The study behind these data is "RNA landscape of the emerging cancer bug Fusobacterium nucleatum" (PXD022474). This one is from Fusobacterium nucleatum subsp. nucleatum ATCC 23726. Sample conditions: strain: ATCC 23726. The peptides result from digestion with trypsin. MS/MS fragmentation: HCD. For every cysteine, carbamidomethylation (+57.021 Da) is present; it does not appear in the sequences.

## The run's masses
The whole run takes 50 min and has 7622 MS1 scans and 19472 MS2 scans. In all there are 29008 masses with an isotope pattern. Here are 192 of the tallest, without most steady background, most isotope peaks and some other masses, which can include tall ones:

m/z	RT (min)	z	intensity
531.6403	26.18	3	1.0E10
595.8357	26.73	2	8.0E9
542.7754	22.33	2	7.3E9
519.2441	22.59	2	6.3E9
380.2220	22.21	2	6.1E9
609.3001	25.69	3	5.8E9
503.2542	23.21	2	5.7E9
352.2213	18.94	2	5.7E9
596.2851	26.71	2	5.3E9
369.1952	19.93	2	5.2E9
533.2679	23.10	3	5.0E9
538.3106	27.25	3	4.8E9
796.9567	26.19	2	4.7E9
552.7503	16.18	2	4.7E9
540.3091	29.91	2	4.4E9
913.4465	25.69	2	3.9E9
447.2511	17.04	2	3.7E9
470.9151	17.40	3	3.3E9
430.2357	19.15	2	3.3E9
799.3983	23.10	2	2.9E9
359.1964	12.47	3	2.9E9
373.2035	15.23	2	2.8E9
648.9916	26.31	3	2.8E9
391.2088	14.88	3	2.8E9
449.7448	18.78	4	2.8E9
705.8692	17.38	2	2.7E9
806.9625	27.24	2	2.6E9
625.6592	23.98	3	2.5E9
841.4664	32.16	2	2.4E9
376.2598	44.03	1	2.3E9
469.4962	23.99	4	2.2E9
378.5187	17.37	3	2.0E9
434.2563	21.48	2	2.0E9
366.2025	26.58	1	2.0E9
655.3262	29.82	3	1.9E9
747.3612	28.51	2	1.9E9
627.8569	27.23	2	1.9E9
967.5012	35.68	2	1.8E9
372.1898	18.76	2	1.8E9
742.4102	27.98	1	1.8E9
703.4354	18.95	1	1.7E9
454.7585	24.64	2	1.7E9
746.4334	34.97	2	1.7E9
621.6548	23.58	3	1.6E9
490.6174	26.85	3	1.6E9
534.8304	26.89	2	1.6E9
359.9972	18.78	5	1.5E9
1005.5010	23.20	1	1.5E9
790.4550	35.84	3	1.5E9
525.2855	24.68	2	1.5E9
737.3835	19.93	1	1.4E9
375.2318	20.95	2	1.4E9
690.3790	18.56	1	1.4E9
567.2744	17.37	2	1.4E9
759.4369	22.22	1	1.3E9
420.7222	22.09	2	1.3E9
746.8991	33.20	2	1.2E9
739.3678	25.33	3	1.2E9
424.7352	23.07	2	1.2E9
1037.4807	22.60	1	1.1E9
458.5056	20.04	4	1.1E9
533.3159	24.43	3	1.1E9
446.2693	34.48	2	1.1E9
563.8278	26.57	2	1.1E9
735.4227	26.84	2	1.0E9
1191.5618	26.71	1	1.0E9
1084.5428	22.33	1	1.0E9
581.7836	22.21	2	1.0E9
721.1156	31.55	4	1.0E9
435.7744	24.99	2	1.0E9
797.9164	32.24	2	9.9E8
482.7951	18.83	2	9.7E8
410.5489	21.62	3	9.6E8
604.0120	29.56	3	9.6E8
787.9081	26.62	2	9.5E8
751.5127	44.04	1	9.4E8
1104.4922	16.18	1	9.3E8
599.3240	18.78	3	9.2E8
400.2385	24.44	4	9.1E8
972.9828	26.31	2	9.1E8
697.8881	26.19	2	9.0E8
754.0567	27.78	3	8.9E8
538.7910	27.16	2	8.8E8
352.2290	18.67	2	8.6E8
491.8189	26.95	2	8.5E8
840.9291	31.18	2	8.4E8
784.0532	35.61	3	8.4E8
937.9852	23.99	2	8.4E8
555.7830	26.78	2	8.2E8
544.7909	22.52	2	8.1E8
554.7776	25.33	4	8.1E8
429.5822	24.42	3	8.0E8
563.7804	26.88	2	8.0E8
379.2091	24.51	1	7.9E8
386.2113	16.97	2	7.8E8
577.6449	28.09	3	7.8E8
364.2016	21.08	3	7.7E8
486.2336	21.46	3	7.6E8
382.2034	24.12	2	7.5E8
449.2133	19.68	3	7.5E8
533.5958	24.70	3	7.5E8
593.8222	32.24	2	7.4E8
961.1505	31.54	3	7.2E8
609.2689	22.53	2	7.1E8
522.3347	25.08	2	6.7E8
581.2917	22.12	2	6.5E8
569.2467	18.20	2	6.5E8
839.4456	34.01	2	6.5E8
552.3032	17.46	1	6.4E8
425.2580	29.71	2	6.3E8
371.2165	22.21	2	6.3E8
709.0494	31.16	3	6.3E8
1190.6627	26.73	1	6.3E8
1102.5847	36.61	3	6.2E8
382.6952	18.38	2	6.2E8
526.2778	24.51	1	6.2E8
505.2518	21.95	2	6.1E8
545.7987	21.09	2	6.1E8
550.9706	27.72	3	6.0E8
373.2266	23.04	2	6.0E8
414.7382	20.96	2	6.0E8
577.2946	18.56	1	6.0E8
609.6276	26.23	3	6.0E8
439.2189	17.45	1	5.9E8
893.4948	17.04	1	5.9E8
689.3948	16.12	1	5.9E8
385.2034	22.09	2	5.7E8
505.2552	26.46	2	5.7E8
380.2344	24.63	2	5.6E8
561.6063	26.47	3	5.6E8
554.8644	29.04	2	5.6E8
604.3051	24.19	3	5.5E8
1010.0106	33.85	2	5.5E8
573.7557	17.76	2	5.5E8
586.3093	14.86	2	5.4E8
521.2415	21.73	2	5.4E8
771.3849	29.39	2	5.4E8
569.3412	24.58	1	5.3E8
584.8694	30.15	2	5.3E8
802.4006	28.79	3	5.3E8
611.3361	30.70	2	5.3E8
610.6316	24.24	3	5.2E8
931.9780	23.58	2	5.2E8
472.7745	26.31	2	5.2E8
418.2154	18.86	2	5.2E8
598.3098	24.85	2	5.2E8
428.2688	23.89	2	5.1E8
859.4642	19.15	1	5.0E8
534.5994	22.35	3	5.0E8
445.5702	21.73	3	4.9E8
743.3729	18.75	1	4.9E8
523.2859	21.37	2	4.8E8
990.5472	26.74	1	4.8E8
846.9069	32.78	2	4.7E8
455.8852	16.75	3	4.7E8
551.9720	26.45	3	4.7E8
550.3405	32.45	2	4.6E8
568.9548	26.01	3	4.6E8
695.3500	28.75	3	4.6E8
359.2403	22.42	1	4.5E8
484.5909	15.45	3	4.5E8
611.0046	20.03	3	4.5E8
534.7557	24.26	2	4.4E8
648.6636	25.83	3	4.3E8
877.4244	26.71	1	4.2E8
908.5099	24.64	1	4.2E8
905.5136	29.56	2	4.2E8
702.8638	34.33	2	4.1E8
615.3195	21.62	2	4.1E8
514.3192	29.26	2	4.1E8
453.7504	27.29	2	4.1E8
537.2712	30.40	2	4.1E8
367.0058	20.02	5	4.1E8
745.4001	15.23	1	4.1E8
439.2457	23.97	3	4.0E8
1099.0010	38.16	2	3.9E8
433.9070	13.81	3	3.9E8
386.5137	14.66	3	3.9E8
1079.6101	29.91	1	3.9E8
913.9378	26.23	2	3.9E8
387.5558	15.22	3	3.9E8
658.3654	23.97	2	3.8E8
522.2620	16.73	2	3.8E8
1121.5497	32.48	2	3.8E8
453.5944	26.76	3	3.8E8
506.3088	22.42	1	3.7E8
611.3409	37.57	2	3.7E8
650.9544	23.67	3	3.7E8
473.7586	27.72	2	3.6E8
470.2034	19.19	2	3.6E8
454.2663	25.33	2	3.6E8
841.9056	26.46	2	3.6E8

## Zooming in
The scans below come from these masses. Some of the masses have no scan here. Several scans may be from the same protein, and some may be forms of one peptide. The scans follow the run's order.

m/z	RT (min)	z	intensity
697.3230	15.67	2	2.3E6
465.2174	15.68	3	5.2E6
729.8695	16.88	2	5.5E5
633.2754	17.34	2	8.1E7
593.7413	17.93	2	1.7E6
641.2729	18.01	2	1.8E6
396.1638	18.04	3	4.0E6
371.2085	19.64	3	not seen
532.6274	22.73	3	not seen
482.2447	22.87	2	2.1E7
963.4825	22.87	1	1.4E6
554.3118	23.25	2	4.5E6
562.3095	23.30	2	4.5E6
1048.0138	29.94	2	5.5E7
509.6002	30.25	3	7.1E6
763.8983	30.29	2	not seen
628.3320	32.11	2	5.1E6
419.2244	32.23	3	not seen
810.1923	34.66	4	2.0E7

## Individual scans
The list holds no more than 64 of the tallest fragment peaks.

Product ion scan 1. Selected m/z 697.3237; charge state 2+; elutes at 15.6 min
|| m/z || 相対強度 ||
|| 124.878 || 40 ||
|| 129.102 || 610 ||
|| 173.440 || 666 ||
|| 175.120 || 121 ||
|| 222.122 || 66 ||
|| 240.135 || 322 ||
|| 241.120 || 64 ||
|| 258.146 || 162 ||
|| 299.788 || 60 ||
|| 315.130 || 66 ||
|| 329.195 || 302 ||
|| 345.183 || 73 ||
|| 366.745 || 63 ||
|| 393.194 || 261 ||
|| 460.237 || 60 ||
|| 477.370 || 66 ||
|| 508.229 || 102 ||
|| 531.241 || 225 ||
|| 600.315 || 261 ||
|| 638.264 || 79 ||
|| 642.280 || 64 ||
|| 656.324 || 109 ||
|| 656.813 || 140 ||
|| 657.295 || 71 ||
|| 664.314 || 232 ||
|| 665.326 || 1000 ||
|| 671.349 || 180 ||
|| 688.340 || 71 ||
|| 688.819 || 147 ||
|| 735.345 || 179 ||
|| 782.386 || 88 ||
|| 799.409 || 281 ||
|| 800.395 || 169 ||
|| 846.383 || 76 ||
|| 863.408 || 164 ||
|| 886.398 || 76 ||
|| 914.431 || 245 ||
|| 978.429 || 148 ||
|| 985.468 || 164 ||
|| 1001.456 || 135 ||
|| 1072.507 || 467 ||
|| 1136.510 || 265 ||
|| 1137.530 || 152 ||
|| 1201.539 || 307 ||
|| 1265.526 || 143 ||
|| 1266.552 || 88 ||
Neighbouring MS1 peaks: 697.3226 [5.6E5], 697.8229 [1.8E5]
First choice: KESADQAGVDAM(+15.99)R, probability 99%
Protein: Fructose-1,6-bisphosphatase (glpX, D5RCD7)
Fragment matches:
y_1: 175.120
y_3: 393.194
y_4: 508.229
y_6: 664.314
y_7: 735.345
y_8: 863.408
y_9: 978.429
y_11: 1136.510
y_12: 1265.526
b_2: 258.146
b_3: 345.183
b_5: 531.241
b_10: 1001.456
b_11: 1072.507
y_3-CH4SO: 329.195
y_6-CH4SO: 600.315
y_7-CH4SO: 671.349
y_8-CH4SO: 799.409
y_8-NH3: 846.383
y_9-CH4SO: 914.431
y_10-CH4SO: 985.468
b_2-H2O: 240.135
b_2-NH3: 241.120
b_6-NH3: 642.280
b_12-H2O: 1201.539
precursor-CH4SO^2: 665.326
precursor-NH3^2: 688.819
ADQ internal: 315.130

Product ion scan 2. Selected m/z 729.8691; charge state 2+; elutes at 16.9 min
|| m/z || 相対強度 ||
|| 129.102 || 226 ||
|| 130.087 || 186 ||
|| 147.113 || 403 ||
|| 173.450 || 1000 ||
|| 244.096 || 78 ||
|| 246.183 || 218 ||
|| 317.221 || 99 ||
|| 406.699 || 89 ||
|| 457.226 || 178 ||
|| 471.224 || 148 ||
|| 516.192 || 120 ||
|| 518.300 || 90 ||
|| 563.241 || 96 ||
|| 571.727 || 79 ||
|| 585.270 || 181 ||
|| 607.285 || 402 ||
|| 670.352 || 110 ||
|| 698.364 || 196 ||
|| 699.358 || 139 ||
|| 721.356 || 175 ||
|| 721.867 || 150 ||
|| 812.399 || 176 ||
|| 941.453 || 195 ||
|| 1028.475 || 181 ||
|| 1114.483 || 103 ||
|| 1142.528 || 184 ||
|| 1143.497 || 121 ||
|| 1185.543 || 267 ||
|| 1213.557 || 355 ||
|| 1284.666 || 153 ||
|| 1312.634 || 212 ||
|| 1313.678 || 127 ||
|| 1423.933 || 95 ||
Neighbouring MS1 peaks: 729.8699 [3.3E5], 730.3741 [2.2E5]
First choice: NRGEQINESNAVK, probability 99%
Protein: Methyltransferase domain protein (HMPREF0397_0624, D5RBN9)
Fragment matches:
y_1: 147.113
y_2: 246.183
y_3: 317.221
y_5: 518.300
b_4: 457.226
b_5: 585.270
b_6: 698.364
b_7: 812.399
b_7^2: 406.699
b_8: 941.453
b_8^2: 471.224
b_9: 1028.475
b_10: 1142.528
b_11: 1213.557
b_11^2: 607.285
b_12: 1312.634
y_1-H2O: 129.102
y_1-NH3: 130.087
b_10-NH3^2: 563.241
precursor-NH3^2: 721.356
NE internal: 244.096

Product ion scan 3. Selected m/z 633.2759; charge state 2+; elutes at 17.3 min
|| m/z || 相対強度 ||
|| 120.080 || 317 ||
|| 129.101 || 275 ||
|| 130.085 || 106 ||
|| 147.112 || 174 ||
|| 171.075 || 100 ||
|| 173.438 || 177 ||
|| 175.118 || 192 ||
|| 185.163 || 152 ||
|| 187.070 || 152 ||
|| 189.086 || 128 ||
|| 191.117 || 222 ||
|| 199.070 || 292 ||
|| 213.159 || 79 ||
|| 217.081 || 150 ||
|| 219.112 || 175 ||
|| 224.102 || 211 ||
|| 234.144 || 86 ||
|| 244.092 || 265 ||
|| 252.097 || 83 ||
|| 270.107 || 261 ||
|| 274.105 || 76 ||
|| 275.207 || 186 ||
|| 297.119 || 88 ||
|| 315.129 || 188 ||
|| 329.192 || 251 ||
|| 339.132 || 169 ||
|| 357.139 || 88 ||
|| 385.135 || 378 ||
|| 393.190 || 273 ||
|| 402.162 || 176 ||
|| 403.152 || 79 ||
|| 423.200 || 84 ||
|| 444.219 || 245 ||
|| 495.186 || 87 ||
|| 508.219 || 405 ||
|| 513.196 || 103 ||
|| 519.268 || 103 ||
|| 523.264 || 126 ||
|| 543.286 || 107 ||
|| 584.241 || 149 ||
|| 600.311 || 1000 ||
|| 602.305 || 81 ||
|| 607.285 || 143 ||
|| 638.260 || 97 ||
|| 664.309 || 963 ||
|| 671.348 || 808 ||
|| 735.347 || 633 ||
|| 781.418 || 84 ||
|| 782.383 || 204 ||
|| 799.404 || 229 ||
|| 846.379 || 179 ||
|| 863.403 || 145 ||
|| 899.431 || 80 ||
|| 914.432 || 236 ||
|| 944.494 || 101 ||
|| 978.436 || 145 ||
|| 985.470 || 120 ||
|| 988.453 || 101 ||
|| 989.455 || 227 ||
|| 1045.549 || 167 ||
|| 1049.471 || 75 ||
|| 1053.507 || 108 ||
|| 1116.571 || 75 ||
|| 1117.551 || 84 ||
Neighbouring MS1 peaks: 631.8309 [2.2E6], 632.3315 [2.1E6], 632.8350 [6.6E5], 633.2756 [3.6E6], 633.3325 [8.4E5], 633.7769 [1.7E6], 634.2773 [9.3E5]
Compared with scan 1, the neutral mass is about 128.10 Da lighter. Recurring here: that scan's y_1, y_3, y_4, y_6, y_7, y_8 and y_9. Shifted by that mass: that scan's b_3 to 217.081 (b_2 here), b_5 to 403.152 (b_4 here).
First choice: ESADQAGVDAM(+15.99)R, probability 99%
Protein: Fructose-1,6-bisphosphatase (glpX, D5RCD7)
Fragment matches:
y_1: 175.118
y_3: 393.190
y_4: 508.219
y_5: 607.285
y_6: 664.309
y_7: 735.347
y_8: 863.403
y_9: 978.436
y_10: 1049.471
b_2: 217.081
b_4: 403.152
y_3-CH4SO: 329.192
y_4-CH4SO: 444.219
y_5-CH4SO: 543.286
y_6-CH4SO: 600.311
y_7-CH4SO: 671.348
y_8-CH4SO: 799.404
y_8-NH3: 846.379
y_8-H2O^2: 423.200
y_9-CH4SO: 914.432
y_10-CH4SO: 985.470
b_2-H2O: 199.070
b_3-H2O: 270.107
b_4-H2O: 385.135
b_5-H2O: 513.196
b_6-H2O: 584.241
a_2: 189.086
SAD internal: 274.105
ADQ internal: 315.129
SADQ internal: 402.162

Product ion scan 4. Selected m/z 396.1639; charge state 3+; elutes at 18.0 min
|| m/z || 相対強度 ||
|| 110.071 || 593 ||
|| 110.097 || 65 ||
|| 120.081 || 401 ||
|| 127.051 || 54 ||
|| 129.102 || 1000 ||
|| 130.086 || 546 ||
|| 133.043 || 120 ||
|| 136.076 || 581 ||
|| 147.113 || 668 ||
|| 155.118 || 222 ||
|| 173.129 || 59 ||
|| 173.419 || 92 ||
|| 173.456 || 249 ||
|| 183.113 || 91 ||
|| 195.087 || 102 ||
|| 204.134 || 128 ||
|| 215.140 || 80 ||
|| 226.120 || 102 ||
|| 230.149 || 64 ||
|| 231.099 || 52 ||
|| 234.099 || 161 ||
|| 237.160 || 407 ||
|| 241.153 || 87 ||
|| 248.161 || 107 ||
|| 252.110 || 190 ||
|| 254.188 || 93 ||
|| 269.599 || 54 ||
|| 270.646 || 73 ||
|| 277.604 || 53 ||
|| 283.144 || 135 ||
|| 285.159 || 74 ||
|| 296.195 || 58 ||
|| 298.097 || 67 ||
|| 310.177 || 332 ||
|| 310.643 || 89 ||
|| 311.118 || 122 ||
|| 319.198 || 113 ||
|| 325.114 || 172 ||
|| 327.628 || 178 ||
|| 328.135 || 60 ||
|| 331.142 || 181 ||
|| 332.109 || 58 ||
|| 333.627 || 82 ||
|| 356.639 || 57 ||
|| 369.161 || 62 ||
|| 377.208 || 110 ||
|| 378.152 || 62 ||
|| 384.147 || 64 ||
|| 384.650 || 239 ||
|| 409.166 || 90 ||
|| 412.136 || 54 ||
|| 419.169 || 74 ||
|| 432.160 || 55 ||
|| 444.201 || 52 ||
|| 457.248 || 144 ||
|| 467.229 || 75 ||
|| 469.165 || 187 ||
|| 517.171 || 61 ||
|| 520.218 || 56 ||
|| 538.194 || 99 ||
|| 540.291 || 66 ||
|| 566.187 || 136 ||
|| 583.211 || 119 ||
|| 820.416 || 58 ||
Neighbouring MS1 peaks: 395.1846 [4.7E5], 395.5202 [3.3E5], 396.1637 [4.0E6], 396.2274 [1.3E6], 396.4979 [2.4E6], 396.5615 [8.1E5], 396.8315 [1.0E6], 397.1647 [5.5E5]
First choice: GGHCGNM(+15.99)FYK, probability 99%
Protein: Serine/threonine protein kinase (HMPREF0397_2114, D5RFX9)
Fragment matches:
y_1: 147.113
y_2: 310.177
y_3: 457.248
b_3: 252.110
b_4: 412.136
b_5: 469.165
b_6: 583.211
y_1-H2O: 129.102
y_1-NH3: 130.086
b_3-H2O: 234.099
b_6-NH3: 566.187
a_4: 384.147
GH internal: 195.087
HC internal: 298.097
imm H: 110.071
imm F: 120.081
imm C(cam): 133.043
imm Y: 136.076

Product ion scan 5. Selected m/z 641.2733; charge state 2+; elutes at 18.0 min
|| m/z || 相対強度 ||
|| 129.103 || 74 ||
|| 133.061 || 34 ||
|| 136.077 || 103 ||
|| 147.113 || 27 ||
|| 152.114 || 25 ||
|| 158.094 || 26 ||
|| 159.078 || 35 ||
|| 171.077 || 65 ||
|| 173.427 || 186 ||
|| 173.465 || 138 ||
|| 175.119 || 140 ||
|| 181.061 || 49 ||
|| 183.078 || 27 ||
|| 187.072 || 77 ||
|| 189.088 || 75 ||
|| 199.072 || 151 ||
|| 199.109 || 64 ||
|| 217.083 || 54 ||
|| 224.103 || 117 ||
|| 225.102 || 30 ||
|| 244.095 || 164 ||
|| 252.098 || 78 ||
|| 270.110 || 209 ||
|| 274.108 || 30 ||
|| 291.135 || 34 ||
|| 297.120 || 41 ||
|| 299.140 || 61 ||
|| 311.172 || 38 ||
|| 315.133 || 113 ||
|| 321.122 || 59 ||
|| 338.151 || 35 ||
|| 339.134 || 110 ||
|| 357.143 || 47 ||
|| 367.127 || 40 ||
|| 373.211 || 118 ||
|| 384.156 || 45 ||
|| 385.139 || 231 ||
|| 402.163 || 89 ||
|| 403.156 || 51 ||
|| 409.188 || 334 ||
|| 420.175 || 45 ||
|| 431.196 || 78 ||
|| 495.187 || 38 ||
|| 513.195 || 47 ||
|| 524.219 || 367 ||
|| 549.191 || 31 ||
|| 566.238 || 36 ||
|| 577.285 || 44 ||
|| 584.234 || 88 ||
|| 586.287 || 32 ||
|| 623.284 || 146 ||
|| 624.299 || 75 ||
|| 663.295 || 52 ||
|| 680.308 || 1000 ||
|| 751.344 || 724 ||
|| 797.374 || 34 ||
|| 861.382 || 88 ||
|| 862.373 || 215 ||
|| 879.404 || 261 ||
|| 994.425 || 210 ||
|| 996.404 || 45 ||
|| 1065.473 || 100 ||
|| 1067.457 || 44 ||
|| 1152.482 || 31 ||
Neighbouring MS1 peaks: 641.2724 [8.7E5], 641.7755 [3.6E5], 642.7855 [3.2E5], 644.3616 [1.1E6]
Compared with scan 3, the neutral mass is about 15.99 Da heavier. The peaks in common include scan 3's b_2 and y_1. Shifted by that mass: that scan's y_3 to 409.188, y_4 to 524.219, y_5 to 623.284, y_6 to 680.308, y_7 to 751.344.
First choice: ESADQAGVDAM(+31.99)R, probability 90%
Protein: Fructose-1,6-bisphosphatase (glpX, D5RCD7)
Fragment matches:
y_1: 175.119
y_2: 338.151
y_3: 409.188
y_4: 524.219
y_5: 623.284
y_6: 680.308
y_7: 751.344
y_8: 879.404
y_9: 994.425
y_10: 1065.473
b_2: 217.083
y_1-NH3: 158.094
y_2-NH3: 321.122
y_8-NH3: 862.373
y_8-H2O^2: 431.196
b_2-H2O: 199.072
b_3-H2O: 270.110
b_4-H2O: 385.139
b_5-H2O: 513.195
b_6-H2O: 584.234
a_2: 189.088
SA internal: 159.078
AD internal: 187.072
DQ internal: 244.095
ADQ internal: 315.133
SADQ internal: 402.163

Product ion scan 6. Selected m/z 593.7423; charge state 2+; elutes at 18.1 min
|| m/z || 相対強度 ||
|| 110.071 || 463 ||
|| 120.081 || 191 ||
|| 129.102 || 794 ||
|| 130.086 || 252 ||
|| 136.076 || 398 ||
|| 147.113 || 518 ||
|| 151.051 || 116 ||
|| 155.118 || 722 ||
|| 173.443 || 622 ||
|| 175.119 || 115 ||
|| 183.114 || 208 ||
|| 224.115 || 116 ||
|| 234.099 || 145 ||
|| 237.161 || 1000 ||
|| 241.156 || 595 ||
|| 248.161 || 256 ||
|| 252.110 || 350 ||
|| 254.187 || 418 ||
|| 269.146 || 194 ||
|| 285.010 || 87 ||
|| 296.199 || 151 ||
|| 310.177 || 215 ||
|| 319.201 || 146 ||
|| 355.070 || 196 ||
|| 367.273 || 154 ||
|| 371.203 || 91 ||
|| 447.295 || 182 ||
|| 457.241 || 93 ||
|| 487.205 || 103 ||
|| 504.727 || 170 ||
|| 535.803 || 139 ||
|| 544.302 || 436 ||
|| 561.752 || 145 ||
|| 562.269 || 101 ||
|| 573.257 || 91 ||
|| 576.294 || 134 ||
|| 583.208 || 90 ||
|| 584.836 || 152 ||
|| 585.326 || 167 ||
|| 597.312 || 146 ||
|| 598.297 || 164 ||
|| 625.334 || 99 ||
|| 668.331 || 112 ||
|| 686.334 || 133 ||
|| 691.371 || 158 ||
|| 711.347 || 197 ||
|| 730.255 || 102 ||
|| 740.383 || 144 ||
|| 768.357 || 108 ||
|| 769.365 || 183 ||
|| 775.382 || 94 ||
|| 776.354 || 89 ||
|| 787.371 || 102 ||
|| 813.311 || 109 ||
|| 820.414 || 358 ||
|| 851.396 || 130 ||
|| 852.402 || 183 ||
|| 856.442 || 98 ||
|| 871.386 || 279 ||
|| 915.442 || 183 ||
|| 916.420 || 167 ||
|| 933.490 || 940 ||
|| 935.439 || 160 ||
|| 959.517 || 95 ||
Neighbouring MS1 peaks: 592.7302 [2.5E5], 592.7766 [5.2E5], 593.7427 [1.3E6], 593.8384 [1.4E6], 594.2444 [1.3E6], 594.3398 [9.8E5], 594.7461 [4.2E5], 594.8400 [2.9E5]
The same neutral mass as scan 4, in a different charge state and at about the same time. Shared peaks include that scan's b_3, b_6, y_1, y_2 and y_3.
First choice: GGHCGNM(+15.99)FYK, probability 99%
Protein: Serine/threonine protein kinase (HMPREF0397_2114, D5RFX9)
Fragment matches:
y_1: 147.113
y_2: 310.177
y_3: 457.241
b_3: 252.110
b_6: 583.208
y_1-H2O: 129.102
y_1-NH3: 130.086
y_6-CH4SO: 711.347
b_3-H2O: 234.099
b_8-CH4SO: 813.311
a_3: 224.115
imm H: 110.071
imm F: 120.081
imm Y: 136.076

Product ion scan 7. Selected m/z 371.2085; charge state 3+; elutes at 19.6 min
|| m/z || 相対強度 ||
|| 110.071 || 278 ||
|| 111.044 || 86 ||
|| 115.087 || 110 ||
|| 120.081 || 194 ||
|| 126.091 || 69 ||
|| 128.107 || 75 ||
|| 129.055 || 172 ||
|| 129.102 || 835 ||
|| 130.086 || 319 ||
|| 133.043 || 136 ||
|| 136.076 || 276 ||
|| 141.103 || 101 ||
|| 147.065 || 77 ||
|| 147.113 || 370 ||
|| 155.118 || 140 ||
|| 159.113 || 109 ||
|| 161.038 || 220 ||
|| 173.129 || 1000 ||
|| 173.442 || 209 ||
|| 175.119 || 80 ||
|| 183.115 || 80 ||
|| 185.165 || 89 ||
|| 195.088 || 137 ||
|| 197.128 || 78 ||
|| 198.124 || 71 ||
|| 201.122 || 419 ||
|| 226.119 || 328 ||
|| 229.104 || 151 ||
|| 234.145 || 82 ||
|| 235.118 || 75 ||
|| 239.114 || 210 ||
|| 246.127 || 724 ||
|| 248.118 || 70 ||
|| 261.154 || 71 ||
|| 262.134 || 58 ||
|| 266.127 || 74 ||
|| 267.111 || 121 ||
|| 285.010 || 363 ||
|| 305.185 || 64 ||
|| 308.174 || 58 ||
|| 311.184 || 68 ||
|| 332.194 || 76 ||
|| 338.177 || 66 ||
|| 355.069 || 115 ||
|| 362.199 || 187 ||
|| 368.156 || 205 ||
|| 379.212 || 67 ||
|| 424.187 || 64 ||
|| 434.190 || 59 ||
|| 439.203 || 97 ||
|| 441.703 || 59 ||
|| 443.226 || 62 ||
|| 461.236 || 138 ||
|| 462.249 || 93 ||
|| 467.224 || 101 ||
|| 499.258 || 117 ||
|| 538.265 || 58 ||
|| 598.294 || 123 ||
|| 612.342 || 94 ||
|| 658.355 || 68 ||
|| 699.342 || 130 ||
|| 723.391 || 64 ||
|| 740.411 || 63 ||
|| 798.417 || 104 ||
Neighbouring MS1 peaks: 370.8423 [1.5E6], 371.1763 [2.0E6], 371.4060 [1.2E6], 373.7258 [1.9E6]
First choice: ISIVTHEANK, probability 99%
Protein: Methyltransferase domain protein (HMPREF0397_0624, D5RBN9)
Fragment matches:
y_1: 147.113
y_2: 261.154
y_3: 332.194
y_4: 461.236
y_5: 598.294
y_6: 699.342
y_7: 798.417
b_2: 201.122
y_1-H2O: 129.102
y_1-NH3: 130.086
y_4-H2O: 443.226
b_2-H2O: 183.115
a_2: 173.129
THE internal: 368.156
VTHE internal: 467.224
imm H: 110.071

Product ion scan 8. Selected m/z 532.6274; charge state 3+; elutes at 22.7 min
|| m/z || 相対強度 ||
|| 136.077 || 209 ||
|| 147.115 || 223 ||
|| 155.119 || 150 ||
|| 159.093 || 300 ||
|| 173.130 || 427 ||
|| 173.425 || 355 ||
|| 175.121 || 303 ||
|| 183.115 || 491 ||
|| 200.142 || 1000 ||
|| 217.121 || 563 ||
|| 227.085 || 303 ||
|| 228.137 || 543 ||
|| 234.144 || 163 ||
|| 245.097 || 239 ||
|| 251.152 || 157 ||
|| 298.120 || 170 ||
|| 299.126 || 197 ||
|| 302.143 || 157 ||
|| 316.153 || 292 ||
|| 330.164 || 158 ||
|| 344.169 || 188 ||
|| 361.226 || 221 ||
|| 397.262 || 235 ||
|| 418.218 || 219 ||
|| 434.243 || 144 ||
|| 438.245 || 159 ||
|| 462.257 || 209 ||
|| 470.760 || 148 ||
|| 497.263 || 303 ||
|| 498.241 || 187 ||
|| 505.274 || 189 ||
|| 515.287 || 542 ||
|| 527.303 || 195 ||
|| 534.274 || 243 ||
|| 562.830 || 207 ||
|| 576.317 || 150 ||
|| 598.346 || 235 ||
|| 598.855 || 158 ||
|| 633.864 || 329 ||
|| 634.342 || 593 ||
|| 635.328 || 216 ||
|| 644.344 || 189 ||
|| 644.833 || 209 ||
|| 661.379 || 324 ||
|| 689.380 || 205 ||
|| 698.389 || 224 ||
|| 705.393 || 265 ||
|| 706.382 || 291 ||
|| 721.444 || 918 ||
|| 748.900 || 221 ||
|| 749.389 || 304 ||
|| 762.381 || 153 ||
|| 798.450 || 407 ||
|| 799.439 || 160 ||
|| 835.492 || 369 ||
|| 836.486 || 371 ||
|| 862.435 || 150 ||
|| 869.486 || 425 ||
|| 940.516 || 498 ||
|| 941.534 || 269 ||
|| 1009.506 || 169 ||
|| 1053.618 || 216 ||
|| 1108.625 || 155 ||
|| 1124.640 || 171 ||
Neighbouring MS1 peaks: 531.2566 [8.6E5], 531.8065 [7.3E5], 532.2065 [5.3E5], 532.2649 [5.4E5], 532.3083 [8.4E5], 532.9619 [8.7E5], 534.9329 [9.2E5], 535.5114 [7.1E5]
First choice: VTEAAALAAHKW(+15.99)VGR, probability 70% / something else, probability 30%
Protein: Fructose-1,6-bisphosphatase (glpX, D5RCD7), if the peptide is right
Fragment matches:
y_1: 175.121
y_5: 661.379
y_7: 869.486
y_8: 940.516
y_8^2: 470.760
y_9: 1053.618
y_9^2: 527.303
y_10: 1124.640
y_10^2: 562.830
y_11^2: 598.346
y_12^2: 633.864
y_13^2: 698.389
y_14^2: 748.900
b_3: 330.164
b_9: 798.450
y_5-NH3: 644.344
y_8-NH3^2: 462.257
y_13-H2O^2: 689.380
b_2-H2O: 183.115
a_2: 173.130
imm W: 159.093

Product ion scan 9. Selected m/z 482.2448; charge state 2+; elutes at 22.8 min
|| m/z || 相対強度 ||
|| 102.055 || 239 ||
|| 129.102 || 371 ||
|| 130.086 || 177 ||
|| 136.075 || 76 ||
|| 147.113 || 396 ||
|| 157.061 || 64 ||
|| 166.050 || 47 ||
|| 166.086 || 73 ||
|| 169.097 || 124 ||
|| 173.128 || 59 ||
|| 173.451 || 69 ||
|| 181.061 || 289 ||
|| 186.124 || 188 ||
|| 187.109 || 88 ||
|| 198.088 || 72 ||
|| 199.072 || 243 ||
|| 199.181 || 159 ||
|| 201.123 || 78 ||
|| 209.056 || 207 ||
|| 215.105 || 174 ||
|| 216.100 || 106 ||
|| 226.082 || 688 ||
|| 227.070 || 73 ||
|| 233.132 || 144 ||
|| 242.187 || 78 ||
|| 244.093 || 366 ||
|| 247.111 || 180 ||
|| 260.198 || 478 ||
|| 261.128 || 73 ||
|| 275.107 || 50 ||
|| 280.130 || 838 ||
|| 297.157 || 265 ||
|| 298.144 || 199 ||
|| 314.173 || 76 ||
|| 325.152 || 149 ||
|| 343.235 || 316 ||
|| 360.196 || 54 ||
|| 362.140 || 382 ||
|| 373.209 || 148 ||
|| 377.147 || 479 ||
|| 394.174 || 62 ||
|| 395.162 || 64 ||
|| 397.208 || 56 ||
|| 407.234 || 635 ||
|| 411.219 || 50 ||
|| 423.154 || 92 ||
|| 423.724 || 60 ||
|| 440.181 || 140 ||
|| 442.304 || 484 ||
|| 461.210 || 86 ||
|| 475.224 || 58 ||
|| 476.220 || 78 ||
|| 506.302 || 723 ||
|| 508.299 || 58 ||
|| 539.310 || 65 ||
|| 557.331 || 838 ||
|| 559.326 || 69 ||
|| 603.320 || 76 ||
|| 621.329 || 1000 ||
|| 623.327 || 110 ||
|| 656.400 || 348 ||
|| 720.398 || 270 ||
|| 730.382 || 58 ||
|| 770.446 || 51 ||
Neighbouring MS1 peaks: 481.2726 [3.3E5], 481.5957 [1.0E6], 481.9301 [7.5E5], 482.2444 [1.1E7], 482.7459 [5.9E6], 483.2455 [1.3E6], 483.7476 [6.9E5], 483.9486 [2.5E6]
First choice: ENVDVM(+15.99)LK, probability 99%
Protein: Serine/threonine protein kinase (HMPREF0397_2114, D5RFX9)
Fragment matches:
y_1: 147.113
y_2: 260.198
y_3: 407.234
y_4: 506.302
y_5: 621.329
y_6: 720.398
b_2: 244.093
y_1-H2O: 129.102
y_1-NH3: 130.086
y_2-H2O: 242.187
y_3-CH4SO: 343.235
y_4-CH4SO: 442.304
y_5-CH4SO: 557.331
y_5-H2O: 603.320
y_6-CH4SO: 656.400
y_7-CH4SO: 770.446
b_2-H2O: 226.082
b_3-H2O: 325.152
b_4-H2O: 440.181
a_1: 102.055
a_2: 216.100
VDV internal: 314.173
VM(+15.99)L internal: 360.196
DVM(+15.99) internal: 362.140
VDVM(+15.99) internal: 461.210
DVM(+15.99)L internal: 475.224

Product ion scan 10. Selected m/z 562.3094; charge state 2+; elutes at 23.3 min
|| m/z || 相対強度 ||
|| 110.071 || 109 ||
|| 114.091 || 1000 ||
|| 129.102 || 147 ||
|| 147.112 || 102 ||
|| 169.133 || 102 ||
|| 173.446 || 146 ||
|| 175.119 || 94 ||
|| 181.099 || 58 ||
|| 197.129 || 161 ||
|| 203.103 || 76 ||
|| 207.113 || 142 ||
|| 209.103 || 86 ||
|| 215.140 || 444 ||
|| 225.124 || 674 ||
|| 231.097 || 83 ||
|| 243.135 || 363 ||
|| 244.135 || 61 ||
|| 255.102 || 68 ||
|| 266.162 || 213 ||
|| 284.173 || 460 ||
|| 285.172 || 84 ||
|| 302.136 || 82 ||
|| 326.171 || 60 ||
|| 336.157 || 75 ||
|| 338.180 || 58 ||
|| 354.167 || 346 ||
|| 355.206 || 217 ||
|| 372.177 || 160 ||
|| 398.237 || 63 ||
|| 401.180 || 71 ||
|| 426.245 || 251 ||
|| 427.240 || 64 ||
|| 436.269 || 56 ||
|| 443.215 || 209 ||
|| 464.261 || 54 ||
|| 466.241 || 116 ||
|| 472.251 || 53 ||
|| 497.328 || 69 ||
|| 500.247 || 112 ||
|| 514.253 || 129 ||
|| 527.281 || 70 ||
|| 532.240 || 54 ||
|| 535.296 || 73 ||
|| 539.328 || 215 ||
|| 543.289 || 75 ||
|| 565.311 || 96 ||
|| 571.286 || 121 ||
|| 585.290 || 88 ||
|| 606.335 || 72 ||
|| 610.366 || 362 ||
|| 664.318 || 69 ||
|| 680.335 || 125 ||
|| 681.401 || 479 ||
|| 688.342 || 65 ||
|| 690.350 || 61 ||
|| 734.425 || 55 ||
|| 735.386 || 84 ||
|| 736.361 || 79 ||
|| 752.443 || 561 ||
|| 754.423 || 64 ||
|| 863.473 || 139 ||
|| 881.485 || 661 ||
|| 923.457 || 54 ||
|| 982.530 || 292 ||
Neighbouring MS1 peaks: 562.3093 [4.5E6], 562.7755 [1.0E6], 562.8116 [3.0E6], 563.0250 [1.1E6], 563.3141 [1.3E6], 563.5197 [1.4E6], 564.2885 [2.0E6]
First choice: (+42.01)-VTEAAALAAHK, probability 90%
Protein: Fructose-1,6-bisphosphatase (glpX, D5RCD7)
Fragment matches:
y_1: 147.112
y_2: 284.173
y_3: 355.206
y_4: 426.245
y_5: 539.328
y_6: 610.366
y_7: 681.401
y_8: 752.443
y_9: 881.485
y_10: 982.530
b_2: 243.135
b_3: 372.177
b_4: 443.215
b_5: 514.253
b_6: 585.290
y_1-H2O: 129.102
y_2-H2O: 266.162
y_3-NH3: 338.180
y_9-H2O: 863.473
b_2-H2O: 225.124
b_3-H2O: 354.167
a_1: 114.091
a_2: 215.140
TE-CO internal: 203.103
AH internal: 209.103
TE internal: 231.097
TEA internal: 302.136
imm H: 110.071

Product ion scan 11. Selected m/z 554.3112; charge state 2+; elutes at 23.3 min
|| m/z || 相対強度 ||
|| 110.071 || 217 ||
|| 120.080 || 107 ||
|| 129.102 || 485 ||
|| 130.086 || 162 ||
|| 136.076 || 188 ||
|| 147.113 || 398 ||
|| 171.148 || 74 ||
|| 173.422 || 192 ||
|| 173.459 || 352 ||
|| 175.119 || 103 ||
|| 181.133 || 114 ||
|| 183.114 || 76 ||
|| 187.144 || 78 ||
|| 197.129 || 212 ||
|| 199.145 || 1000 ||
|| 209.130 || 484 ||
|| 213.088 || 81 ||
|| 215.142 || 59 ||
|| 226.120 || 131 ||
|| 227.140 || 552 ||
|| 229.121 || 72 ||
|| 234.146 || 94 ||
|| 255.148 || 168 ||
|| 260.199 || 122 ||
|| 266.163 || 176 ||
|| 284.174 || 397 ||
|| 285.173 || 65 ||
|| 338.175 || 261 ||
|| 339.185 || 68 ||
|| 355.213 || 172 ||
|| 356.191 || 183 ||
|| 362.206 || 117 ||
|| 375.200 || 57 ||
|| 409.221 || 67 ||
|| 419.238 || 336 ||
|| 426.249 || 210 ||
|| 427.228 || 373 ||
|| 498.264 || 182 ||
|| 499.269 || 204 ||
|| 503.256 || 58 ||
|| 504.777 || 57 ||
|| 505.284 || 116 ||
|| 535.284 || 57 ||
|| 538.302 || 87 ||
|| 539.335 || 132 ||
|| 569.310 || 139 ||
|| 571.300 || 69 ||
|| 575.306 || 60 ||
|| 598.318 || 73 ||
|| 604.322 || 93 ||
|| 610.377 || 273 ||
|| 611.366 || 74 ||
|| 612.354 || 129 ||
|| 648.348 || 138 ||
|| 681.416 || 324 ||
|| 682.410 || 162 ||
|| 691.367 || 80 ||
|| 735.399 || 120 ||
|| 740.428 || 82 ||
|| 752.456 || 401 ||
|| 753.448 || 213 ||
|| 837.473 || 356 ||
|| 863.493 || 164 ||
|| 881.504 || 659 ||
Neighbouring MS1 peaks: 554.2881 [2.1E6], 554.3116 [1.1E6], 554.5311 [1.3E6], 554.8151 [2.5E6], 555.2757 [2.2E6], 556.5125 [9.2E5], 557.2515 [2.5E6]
Relative to scan 10, this peptide measures about 16.00 Da lighter. Recurring here: scan 10's y_2, y_3, y_4, y_5, y_6, y_7, y_8 and y_9. Shifted by that mass: scan 10's b_2 to 227.140, b_3 to 356.191, b_4 to 427.228, b_5 to 498.264.
First choice: (+26.02)-VTEAAALAAHK, probability 85% / something else, probability 15%
Protein: Fructose-1,6-bisphosphatase (glpX, D5RCD7)
Fragment matches:
y_1: 147.113
y_2: 284.174
y_3: 355.213
y_4: 426.249
y_5: 539.335
y_6: 610.377
y_7: 681.416
y_8: 752.456
y_9: 881.504
b_2: 227.140
b_3: 356.191
b_4: 427.228
b_5: 498.264
y_1-H2O: 129.102
y_1-NH3: 130.086
y_2-H2O: 266.163
y_4-NH3: 409.221
y_9-H2O: 863.493
b_2-H2O: 209.130
b_3-H2O: 338.175
b_8-H2O: 735.399
a_2: 199.145
imm H: 110.071

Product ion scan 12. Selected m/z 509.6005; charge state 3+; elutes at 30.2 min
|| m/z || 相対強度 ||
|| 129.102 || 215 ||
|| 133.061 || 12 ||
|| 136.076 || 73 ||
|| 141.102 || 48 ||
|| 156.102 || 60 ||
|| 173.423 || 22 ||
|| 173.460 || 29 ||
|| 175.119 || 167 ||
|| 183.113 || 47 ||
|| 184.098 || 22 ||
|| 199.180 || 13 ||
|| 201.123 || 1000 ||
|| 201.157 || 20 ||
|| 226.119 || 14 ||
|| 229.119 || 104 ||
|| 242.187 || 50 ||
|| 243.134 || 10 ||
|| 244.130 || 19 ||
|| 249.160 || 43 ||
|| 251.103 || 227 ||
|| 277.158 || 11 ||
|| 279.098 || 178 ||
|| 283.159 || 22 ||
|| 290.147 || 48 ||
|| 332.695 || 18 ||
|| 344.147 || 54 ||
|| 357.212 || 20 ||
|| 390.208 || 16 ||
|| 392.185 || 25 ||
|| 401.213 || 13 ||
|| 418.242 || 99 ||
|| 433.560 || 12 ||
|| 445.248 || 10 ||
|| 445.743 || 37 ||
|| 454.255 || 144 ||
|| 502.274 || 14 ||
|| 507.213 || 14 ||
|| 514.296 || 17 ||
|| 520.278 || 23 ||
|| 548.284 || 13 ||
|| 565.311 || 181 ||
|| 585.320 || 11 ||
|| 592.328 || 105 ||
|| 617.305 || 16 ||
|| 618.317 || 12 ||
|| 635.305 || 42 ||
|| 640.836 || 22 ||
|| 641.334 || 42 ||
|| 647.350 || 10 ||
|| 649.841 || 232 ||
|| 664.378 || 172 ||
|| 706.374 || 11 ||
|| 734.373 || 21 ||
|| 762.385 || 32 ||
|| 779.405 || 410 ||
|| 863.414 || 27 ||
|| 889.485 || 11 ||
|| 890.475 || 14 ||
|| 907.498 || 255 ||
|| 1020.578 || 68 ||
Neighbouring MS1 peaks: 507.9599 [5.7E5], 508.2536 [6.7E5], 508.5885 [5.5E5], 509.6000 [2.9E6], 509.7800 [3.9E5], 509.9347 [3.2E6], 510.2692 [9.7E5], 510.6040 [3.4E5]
First choice: DIDYLKDVFKDR, probability 99%
Protein: Serine/threonine protein kinase (HMPREF0397_2114, D5RFX9)
Fragment matches:
y_1: 175.119
y_2: 290.147
y_3: 418.242
y_4: 565.311
y_4^2: 283.159
y_5: 664.378
y_5^2: 332.695
y_6: 779.405
y_6^2: 390.208
y_7: 907.498
y_7^2: 454.255
y_8: 1020.578
y_9^2: 592.328
y_10^2: 649.841
b_2: 229.119
b_3: 344.147
b_4: 507.213
b_7: 863.414
y_3-NH3: 401.213
y_4-NH3: 548.284
y_5-NH3: 647.350
y_6-NH3: 762.385
y_7-H2O: 889.485
y_7-NH3: 890.475
y_7-H2O^2: 445.248
y_7-NH3^2: 445.743
y_10-H2O^2: 640.836
y_10-NH3^2: 641.334
a_2: 201.123
LK internal: 242.187
KD internal: 244.130
DY-CO internal: 251.103
DY internal: 279.098
LKD internal: 357.212
IDY internal: 392.185
DYLK internal: 520.278
imm Y: 136.076

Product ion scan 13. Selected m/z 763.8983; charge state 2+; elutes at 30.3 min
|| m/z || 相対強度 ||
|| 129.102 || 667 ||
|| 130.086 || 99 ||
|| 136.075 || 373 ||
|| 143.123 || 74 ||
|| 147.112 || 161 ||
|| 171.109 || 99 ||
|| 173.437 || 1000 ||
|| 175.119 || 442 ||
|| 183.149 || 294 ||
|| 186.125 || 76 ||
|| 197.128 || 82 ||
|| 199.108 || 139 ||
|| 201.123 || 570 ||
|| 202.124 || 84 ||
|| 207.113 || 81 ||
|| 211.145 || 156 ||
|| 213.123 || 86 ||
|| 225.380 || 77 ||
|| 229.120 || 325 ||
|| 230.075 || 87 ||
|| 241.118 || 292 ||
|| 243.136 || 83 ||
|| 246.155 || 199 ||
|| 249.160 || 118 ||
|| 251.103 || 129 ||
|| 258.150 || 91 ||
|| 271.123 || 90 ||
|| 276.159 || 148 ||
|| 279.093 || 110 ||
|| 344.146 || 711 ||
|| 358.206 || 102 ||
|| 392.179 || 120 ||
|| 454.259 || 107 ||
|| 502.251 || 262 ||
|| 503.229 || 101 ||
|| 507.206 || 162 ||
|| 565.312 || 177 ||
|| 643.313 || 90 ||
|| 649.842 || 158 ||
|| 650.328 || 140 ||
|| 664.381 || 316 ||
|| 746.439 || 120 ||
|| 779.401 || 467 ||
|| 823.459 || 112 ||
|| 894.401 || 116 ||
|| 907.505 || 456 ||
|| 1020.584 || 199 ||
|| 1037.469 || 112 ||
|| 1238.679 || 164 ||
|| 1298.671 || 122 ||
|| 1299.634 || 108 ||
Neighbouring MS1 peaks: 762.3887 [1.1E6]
The same neutral mass as scan 12, in a different charge state and at about the same time. Recurring here: that scan's y_1, y_4, y_5, y_6, y_7, y_7^2, y_8 and y_10^2.
First choice: DIDYLKDVFKDR, probability 99%
Protein: Serine/threonine protein kinase (HMPREF0397_2114, D5RFX9)
Fragment matches:
y_1: 175.119
y_4: 565.312
y_5: 664.381
y_6: 779.401
y_7: 907.505
y_7^2: 454.259
y_8: 1020.584
y_10: 1298.671
y_10^2: 649.842
b_2: 229.120
b_3: 344.146
b_4: 507.206
a_2: 201.123
imm Y: 136.075

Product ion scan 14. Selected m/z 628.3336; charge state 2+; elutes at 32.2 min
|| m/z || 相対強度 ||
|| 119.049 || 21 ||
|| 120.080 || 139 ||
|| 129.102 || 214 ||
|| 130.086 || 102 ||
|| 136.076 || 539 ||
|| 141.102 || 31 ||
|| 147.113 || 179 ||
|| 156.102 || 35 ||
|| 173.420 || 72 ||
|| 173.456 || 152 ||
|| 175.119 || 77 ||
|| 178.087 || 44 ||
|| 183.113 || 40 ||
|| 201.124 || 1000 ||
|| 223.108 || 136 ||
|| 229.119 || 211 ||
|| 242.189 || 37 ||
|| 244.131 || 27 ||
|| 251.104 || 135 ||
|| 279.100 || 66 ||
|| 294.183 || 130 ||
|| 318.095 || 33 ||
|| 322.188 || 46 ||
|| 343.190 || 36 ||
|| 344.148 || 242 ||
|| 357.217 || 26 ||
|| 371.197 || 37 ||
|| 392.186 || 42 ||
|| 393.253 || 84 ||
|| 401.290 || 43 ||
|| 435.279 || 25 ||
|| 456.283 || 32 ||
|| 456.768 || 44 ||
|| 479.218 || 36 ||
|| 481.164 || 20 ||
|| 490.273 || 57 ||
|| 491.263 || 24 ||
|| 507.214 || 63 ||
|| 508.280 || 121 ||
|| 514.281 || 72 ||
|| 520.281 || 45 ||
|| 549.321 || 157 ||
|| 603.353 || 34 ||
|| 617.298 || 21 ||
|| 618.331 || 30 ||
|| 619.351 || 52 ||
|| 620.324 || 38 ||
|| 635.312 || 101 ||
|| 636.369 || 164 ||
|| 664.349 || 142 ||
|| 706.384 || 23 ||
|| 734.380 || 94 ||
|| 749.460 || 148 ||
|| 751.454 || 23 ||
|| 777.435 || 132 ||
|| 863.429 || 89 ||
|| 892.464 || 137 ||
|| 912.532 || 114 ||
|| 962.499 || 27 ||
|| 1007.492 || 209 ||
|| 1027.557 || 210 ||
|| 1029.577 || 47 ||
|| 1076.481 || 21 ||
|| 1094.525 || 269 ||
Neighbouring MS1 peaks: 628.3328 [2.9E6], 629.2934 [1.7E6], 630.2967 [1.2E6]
Relative to scan 12, this peptide measures about 271.13 Da lighter. Recurring here: scan 12's b_2, b_3, b_4 and b_7. Shifted by that mass: scan 12's y_3 to 147.113 (y_1 here), y_4 to 294.183 (y_2 here), y_5 to 393.253 (y_3 here), y_6 to 508.280 (y_4 here), y_7 to 636.369 (y_5 here).
First choice: DIDYLKDVFK, probability 99%
Protein: Serine/threonine protein kinase (HMPREF0397_2114, D5RFX9)
Fragment matches:
y_1: 147.113
y_2: 294.183
y_3: 393.253
y_4: 508.280
y_5: 636.369
y_6: 749.460
y_7: 912.532
y_7^2: 456.768
y_8: 1027.557
y_8^2: 514.281
b_2: 229.119
b_3: 344.148
b_4: 507.214
b_7: 863.429
b_8: 962.499
y_1-H2O: 129.102
y_1-NH3: 130.086
y_4-H2O: 490.273
y_4-NH3: 491.263
y_5-NH3: 619.351
a_2: 201.124
a_4: 479.218
LK internal: 242.189
KD internal: 244.131
DY internal: 279.100
LKD internal: 357.217
IDY internal: 392.186
LKDV internal: 456.283
DYLK internal: 520.281
imm F: 120.080
imm Y: 136.076
Looks chimeric with: YSDDLDNLFR [z=2] - y_1 175.119, b_2 251.104, y_2 322.188, y_3 435.279, b_4 481.164, y_4 549.321, y_5 664.349, y_6 777.435, y_7 892.464, y_8 1007.492, y_9 1094.525

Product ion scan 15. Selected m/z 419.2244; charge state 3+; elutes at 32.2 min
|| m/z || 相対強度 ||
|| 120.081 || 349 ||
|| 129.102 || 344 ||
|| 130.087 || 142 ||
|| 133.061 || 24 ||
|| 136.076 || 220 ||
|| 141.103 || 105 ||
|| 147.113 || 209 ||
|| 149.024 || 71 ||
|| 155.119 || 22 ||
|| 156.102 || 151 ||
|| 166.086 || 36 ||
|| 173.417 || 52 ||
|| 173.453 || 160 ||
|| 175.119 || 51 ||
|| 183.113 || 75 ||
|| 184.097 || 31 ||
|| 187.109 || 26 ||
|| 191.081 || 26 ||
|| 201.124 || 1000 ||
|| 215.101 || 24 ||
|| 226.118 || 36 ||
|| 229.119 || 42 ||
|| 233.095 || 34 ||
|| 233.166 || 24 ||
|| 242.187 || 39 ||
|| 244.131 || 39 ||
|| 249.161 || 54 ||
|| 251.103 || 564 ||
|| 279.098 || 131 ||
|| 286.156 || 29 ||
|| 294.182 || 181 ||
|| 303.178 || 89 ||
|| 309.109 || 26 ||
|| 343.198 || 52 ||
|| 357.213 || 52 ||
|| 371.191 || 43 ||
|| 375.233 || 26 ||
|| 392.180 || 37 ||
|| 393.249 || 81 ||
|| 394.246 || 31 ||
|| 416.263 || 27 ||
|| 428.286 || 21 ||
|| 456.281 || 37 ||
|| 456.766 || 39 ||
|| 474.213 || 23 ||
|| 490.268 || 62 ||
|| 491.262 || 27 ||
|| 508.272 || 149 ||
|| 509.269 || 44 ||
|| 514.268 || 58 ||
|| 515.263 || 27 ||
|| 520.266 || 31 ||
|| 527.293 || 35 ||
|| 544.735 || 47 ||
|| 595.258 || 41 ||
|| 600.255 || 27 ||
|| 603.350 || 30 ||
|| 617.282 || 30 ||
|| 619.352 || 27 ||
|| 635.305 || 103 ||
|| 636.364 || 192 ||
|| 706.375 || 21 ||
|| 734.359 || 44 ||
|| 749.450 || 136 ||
Same neutral mass as scan 14, at another charge and at about the same time. The peaks in common include scan 14's y_1, y_2, y_3, y_4, y_5, y_6, y_7^2 and y_8^2.
First choice: DIDYLKDVFK, probability 99%
Protein: Serine/threonine protein kinase (HMPREF0397_2114, D5RFX9)
Fragment matches:
y_1: 147.113
y_2: 294.182
y_3: 393.249
y_4: 508.272
y_5: 636.364
y_6: 749.450
y_6^2: 375.233
y_7^2: 456.766
y_8^2: 514.268
b_2: 229.119
y_1-H2O: 129.102
y_1-NH3: 130.087
y_4-H2O: 490.268
y_5-NH3: 619.352
a_2: 201.124
DV-CO internal: 187.109
DV internal: 215.101
LK internal: 242.187
KD internal: 244.131
DY-CO internal: 251.103
DY internal: 279.098
KDV internal: 343.198
LKD internal: 357.213
IDY internal: 392.180
LKDV internal: 456.281
imm F: 120.081
imm Y: 136.076

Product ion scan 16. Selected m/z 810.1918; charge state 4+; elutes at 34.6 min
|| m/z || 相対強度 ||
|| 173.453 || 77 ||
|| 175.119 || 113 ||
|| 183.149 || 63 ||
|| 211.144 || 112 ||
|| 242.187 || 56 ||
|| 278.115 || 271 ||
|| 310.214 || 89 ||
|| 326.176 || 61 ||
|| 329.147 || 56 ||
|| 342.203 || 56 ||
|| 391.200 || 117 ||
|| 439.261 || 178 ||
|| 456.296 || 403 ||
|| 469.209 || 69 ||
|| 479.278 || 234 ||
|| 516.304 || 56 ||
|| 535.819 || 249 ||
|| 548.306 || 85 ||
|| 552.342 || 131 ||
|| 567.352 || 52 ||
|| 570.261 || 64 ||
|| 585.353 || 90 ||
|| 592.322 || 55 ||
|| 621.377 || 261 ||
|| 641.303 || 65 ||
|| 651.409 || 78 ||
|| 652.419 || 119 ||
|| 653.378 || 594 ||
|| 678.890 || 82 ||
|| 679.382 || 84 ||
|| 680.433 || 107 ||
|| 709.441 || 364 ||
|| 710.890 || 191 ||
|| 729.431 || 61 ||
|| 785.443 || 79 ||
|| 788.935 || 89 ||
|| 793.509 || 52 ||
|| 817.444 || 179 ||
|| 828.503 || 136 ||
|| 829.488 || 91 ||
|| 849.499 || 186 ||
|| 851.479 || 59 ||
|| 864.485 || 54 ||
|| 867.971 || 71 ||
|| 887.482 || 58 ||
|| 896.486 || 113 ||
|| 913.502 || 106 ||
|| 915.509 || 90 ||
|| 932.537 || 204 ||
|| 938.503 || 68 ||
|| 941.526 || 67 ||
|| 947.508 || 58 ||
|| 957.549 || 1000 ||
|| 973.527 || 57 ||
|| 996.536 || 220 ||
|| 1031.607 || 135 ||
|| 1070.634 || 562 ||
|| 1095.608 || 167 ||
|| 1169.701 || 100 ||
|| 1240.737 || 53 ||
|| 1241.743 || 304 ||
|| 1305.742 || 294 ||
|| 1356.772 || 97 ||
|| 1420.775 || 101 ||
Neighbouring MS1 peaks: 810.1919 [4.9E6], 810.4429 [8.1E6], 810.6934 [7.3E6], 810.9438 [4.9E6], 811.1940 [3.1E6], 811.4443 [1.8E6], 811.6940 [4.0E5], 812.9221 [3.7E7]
First choice: unidentified

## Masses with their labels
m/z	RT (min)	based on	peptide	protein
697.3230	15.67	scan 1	KESADQAGVDAM(+15.99)R	glpX
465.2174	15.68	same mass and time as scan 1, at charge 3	KESADQAGVDAM(+15.99)R	glpX
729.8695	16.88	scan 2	NRGEQINESNAVK	Methyltransferase domain protein (D5RBN9)
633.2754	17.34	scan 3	ESADQAGVDAM(+15.99)R	glpX
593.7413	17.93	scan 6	GGHCGNM(+15.99)FYK	Serine/threonine protein kinase (D5RFX9)
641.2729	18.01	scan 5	ESADQAGVDAM(+31.99)R	glpX
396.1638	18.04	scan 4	GGHCGNM(+15.99)FYK	Serine/threonine protein kinase (D5RFX9)
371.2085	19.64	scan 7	ISIVTHEANK	Methyltransferase domain protein (D5RBN9)
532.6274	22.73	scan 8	VTEAAALAAHKW(+15.99)VGR (uncertain)	glpX, if the peptide is right
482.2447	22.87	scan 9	ENVDVM(+15.99)LK	Serine/threonine protein kinase (D5RFX9)
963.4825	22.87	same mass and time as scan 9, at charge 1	ENVDVM(+15.99)LK	Serine/threonine protein kinase (D5RFX9)
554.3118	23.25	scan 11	(+26.02)-VTEAAALAAHK	glpX
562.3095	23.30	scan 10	(+42.01)-VTEAAALAAHK	glpX
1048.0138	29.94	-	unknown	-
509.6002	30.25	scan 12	DIDYLKDVFKDR	Serine/threonine protein kinase (D5RFX9)
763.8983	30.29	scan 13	DIDYLKDVFKDR	Serine/threonine protein kinase (D5RFX9)
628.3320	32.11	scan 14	DIDYLKDVFK	Serine/threonine protein kinase (D5RFX9)
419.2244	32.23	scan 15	DIDYLKDVFK	Serine/threonine protein kinase (D5RFX9)
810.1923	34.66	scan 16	unknown	-

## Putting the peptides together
- Scans 1, 3, 5, 10 and 11: 3 peptides of Fructose-1,6-bisphosphatase (glpX, D5RCD7). These scans cover residues 12-22 and 29-41 of its 346 residues. Scan 8 may belong here too.
- Scans 2 and 7: 2 peptides of Methyltransferase domain protein (HMPREF0397_0624, D5RBN9). These scans cover residues 182-194 and 302-311 of its 517 residues.
- Scans 4, 6, 9, 12, 13, 14 and 15: 4 peptides of Serine/threonine protein kinase (HMPREF0397_2114, D5RFX9). These scans cover residues 381-392 and 399-416 of its 427 residues.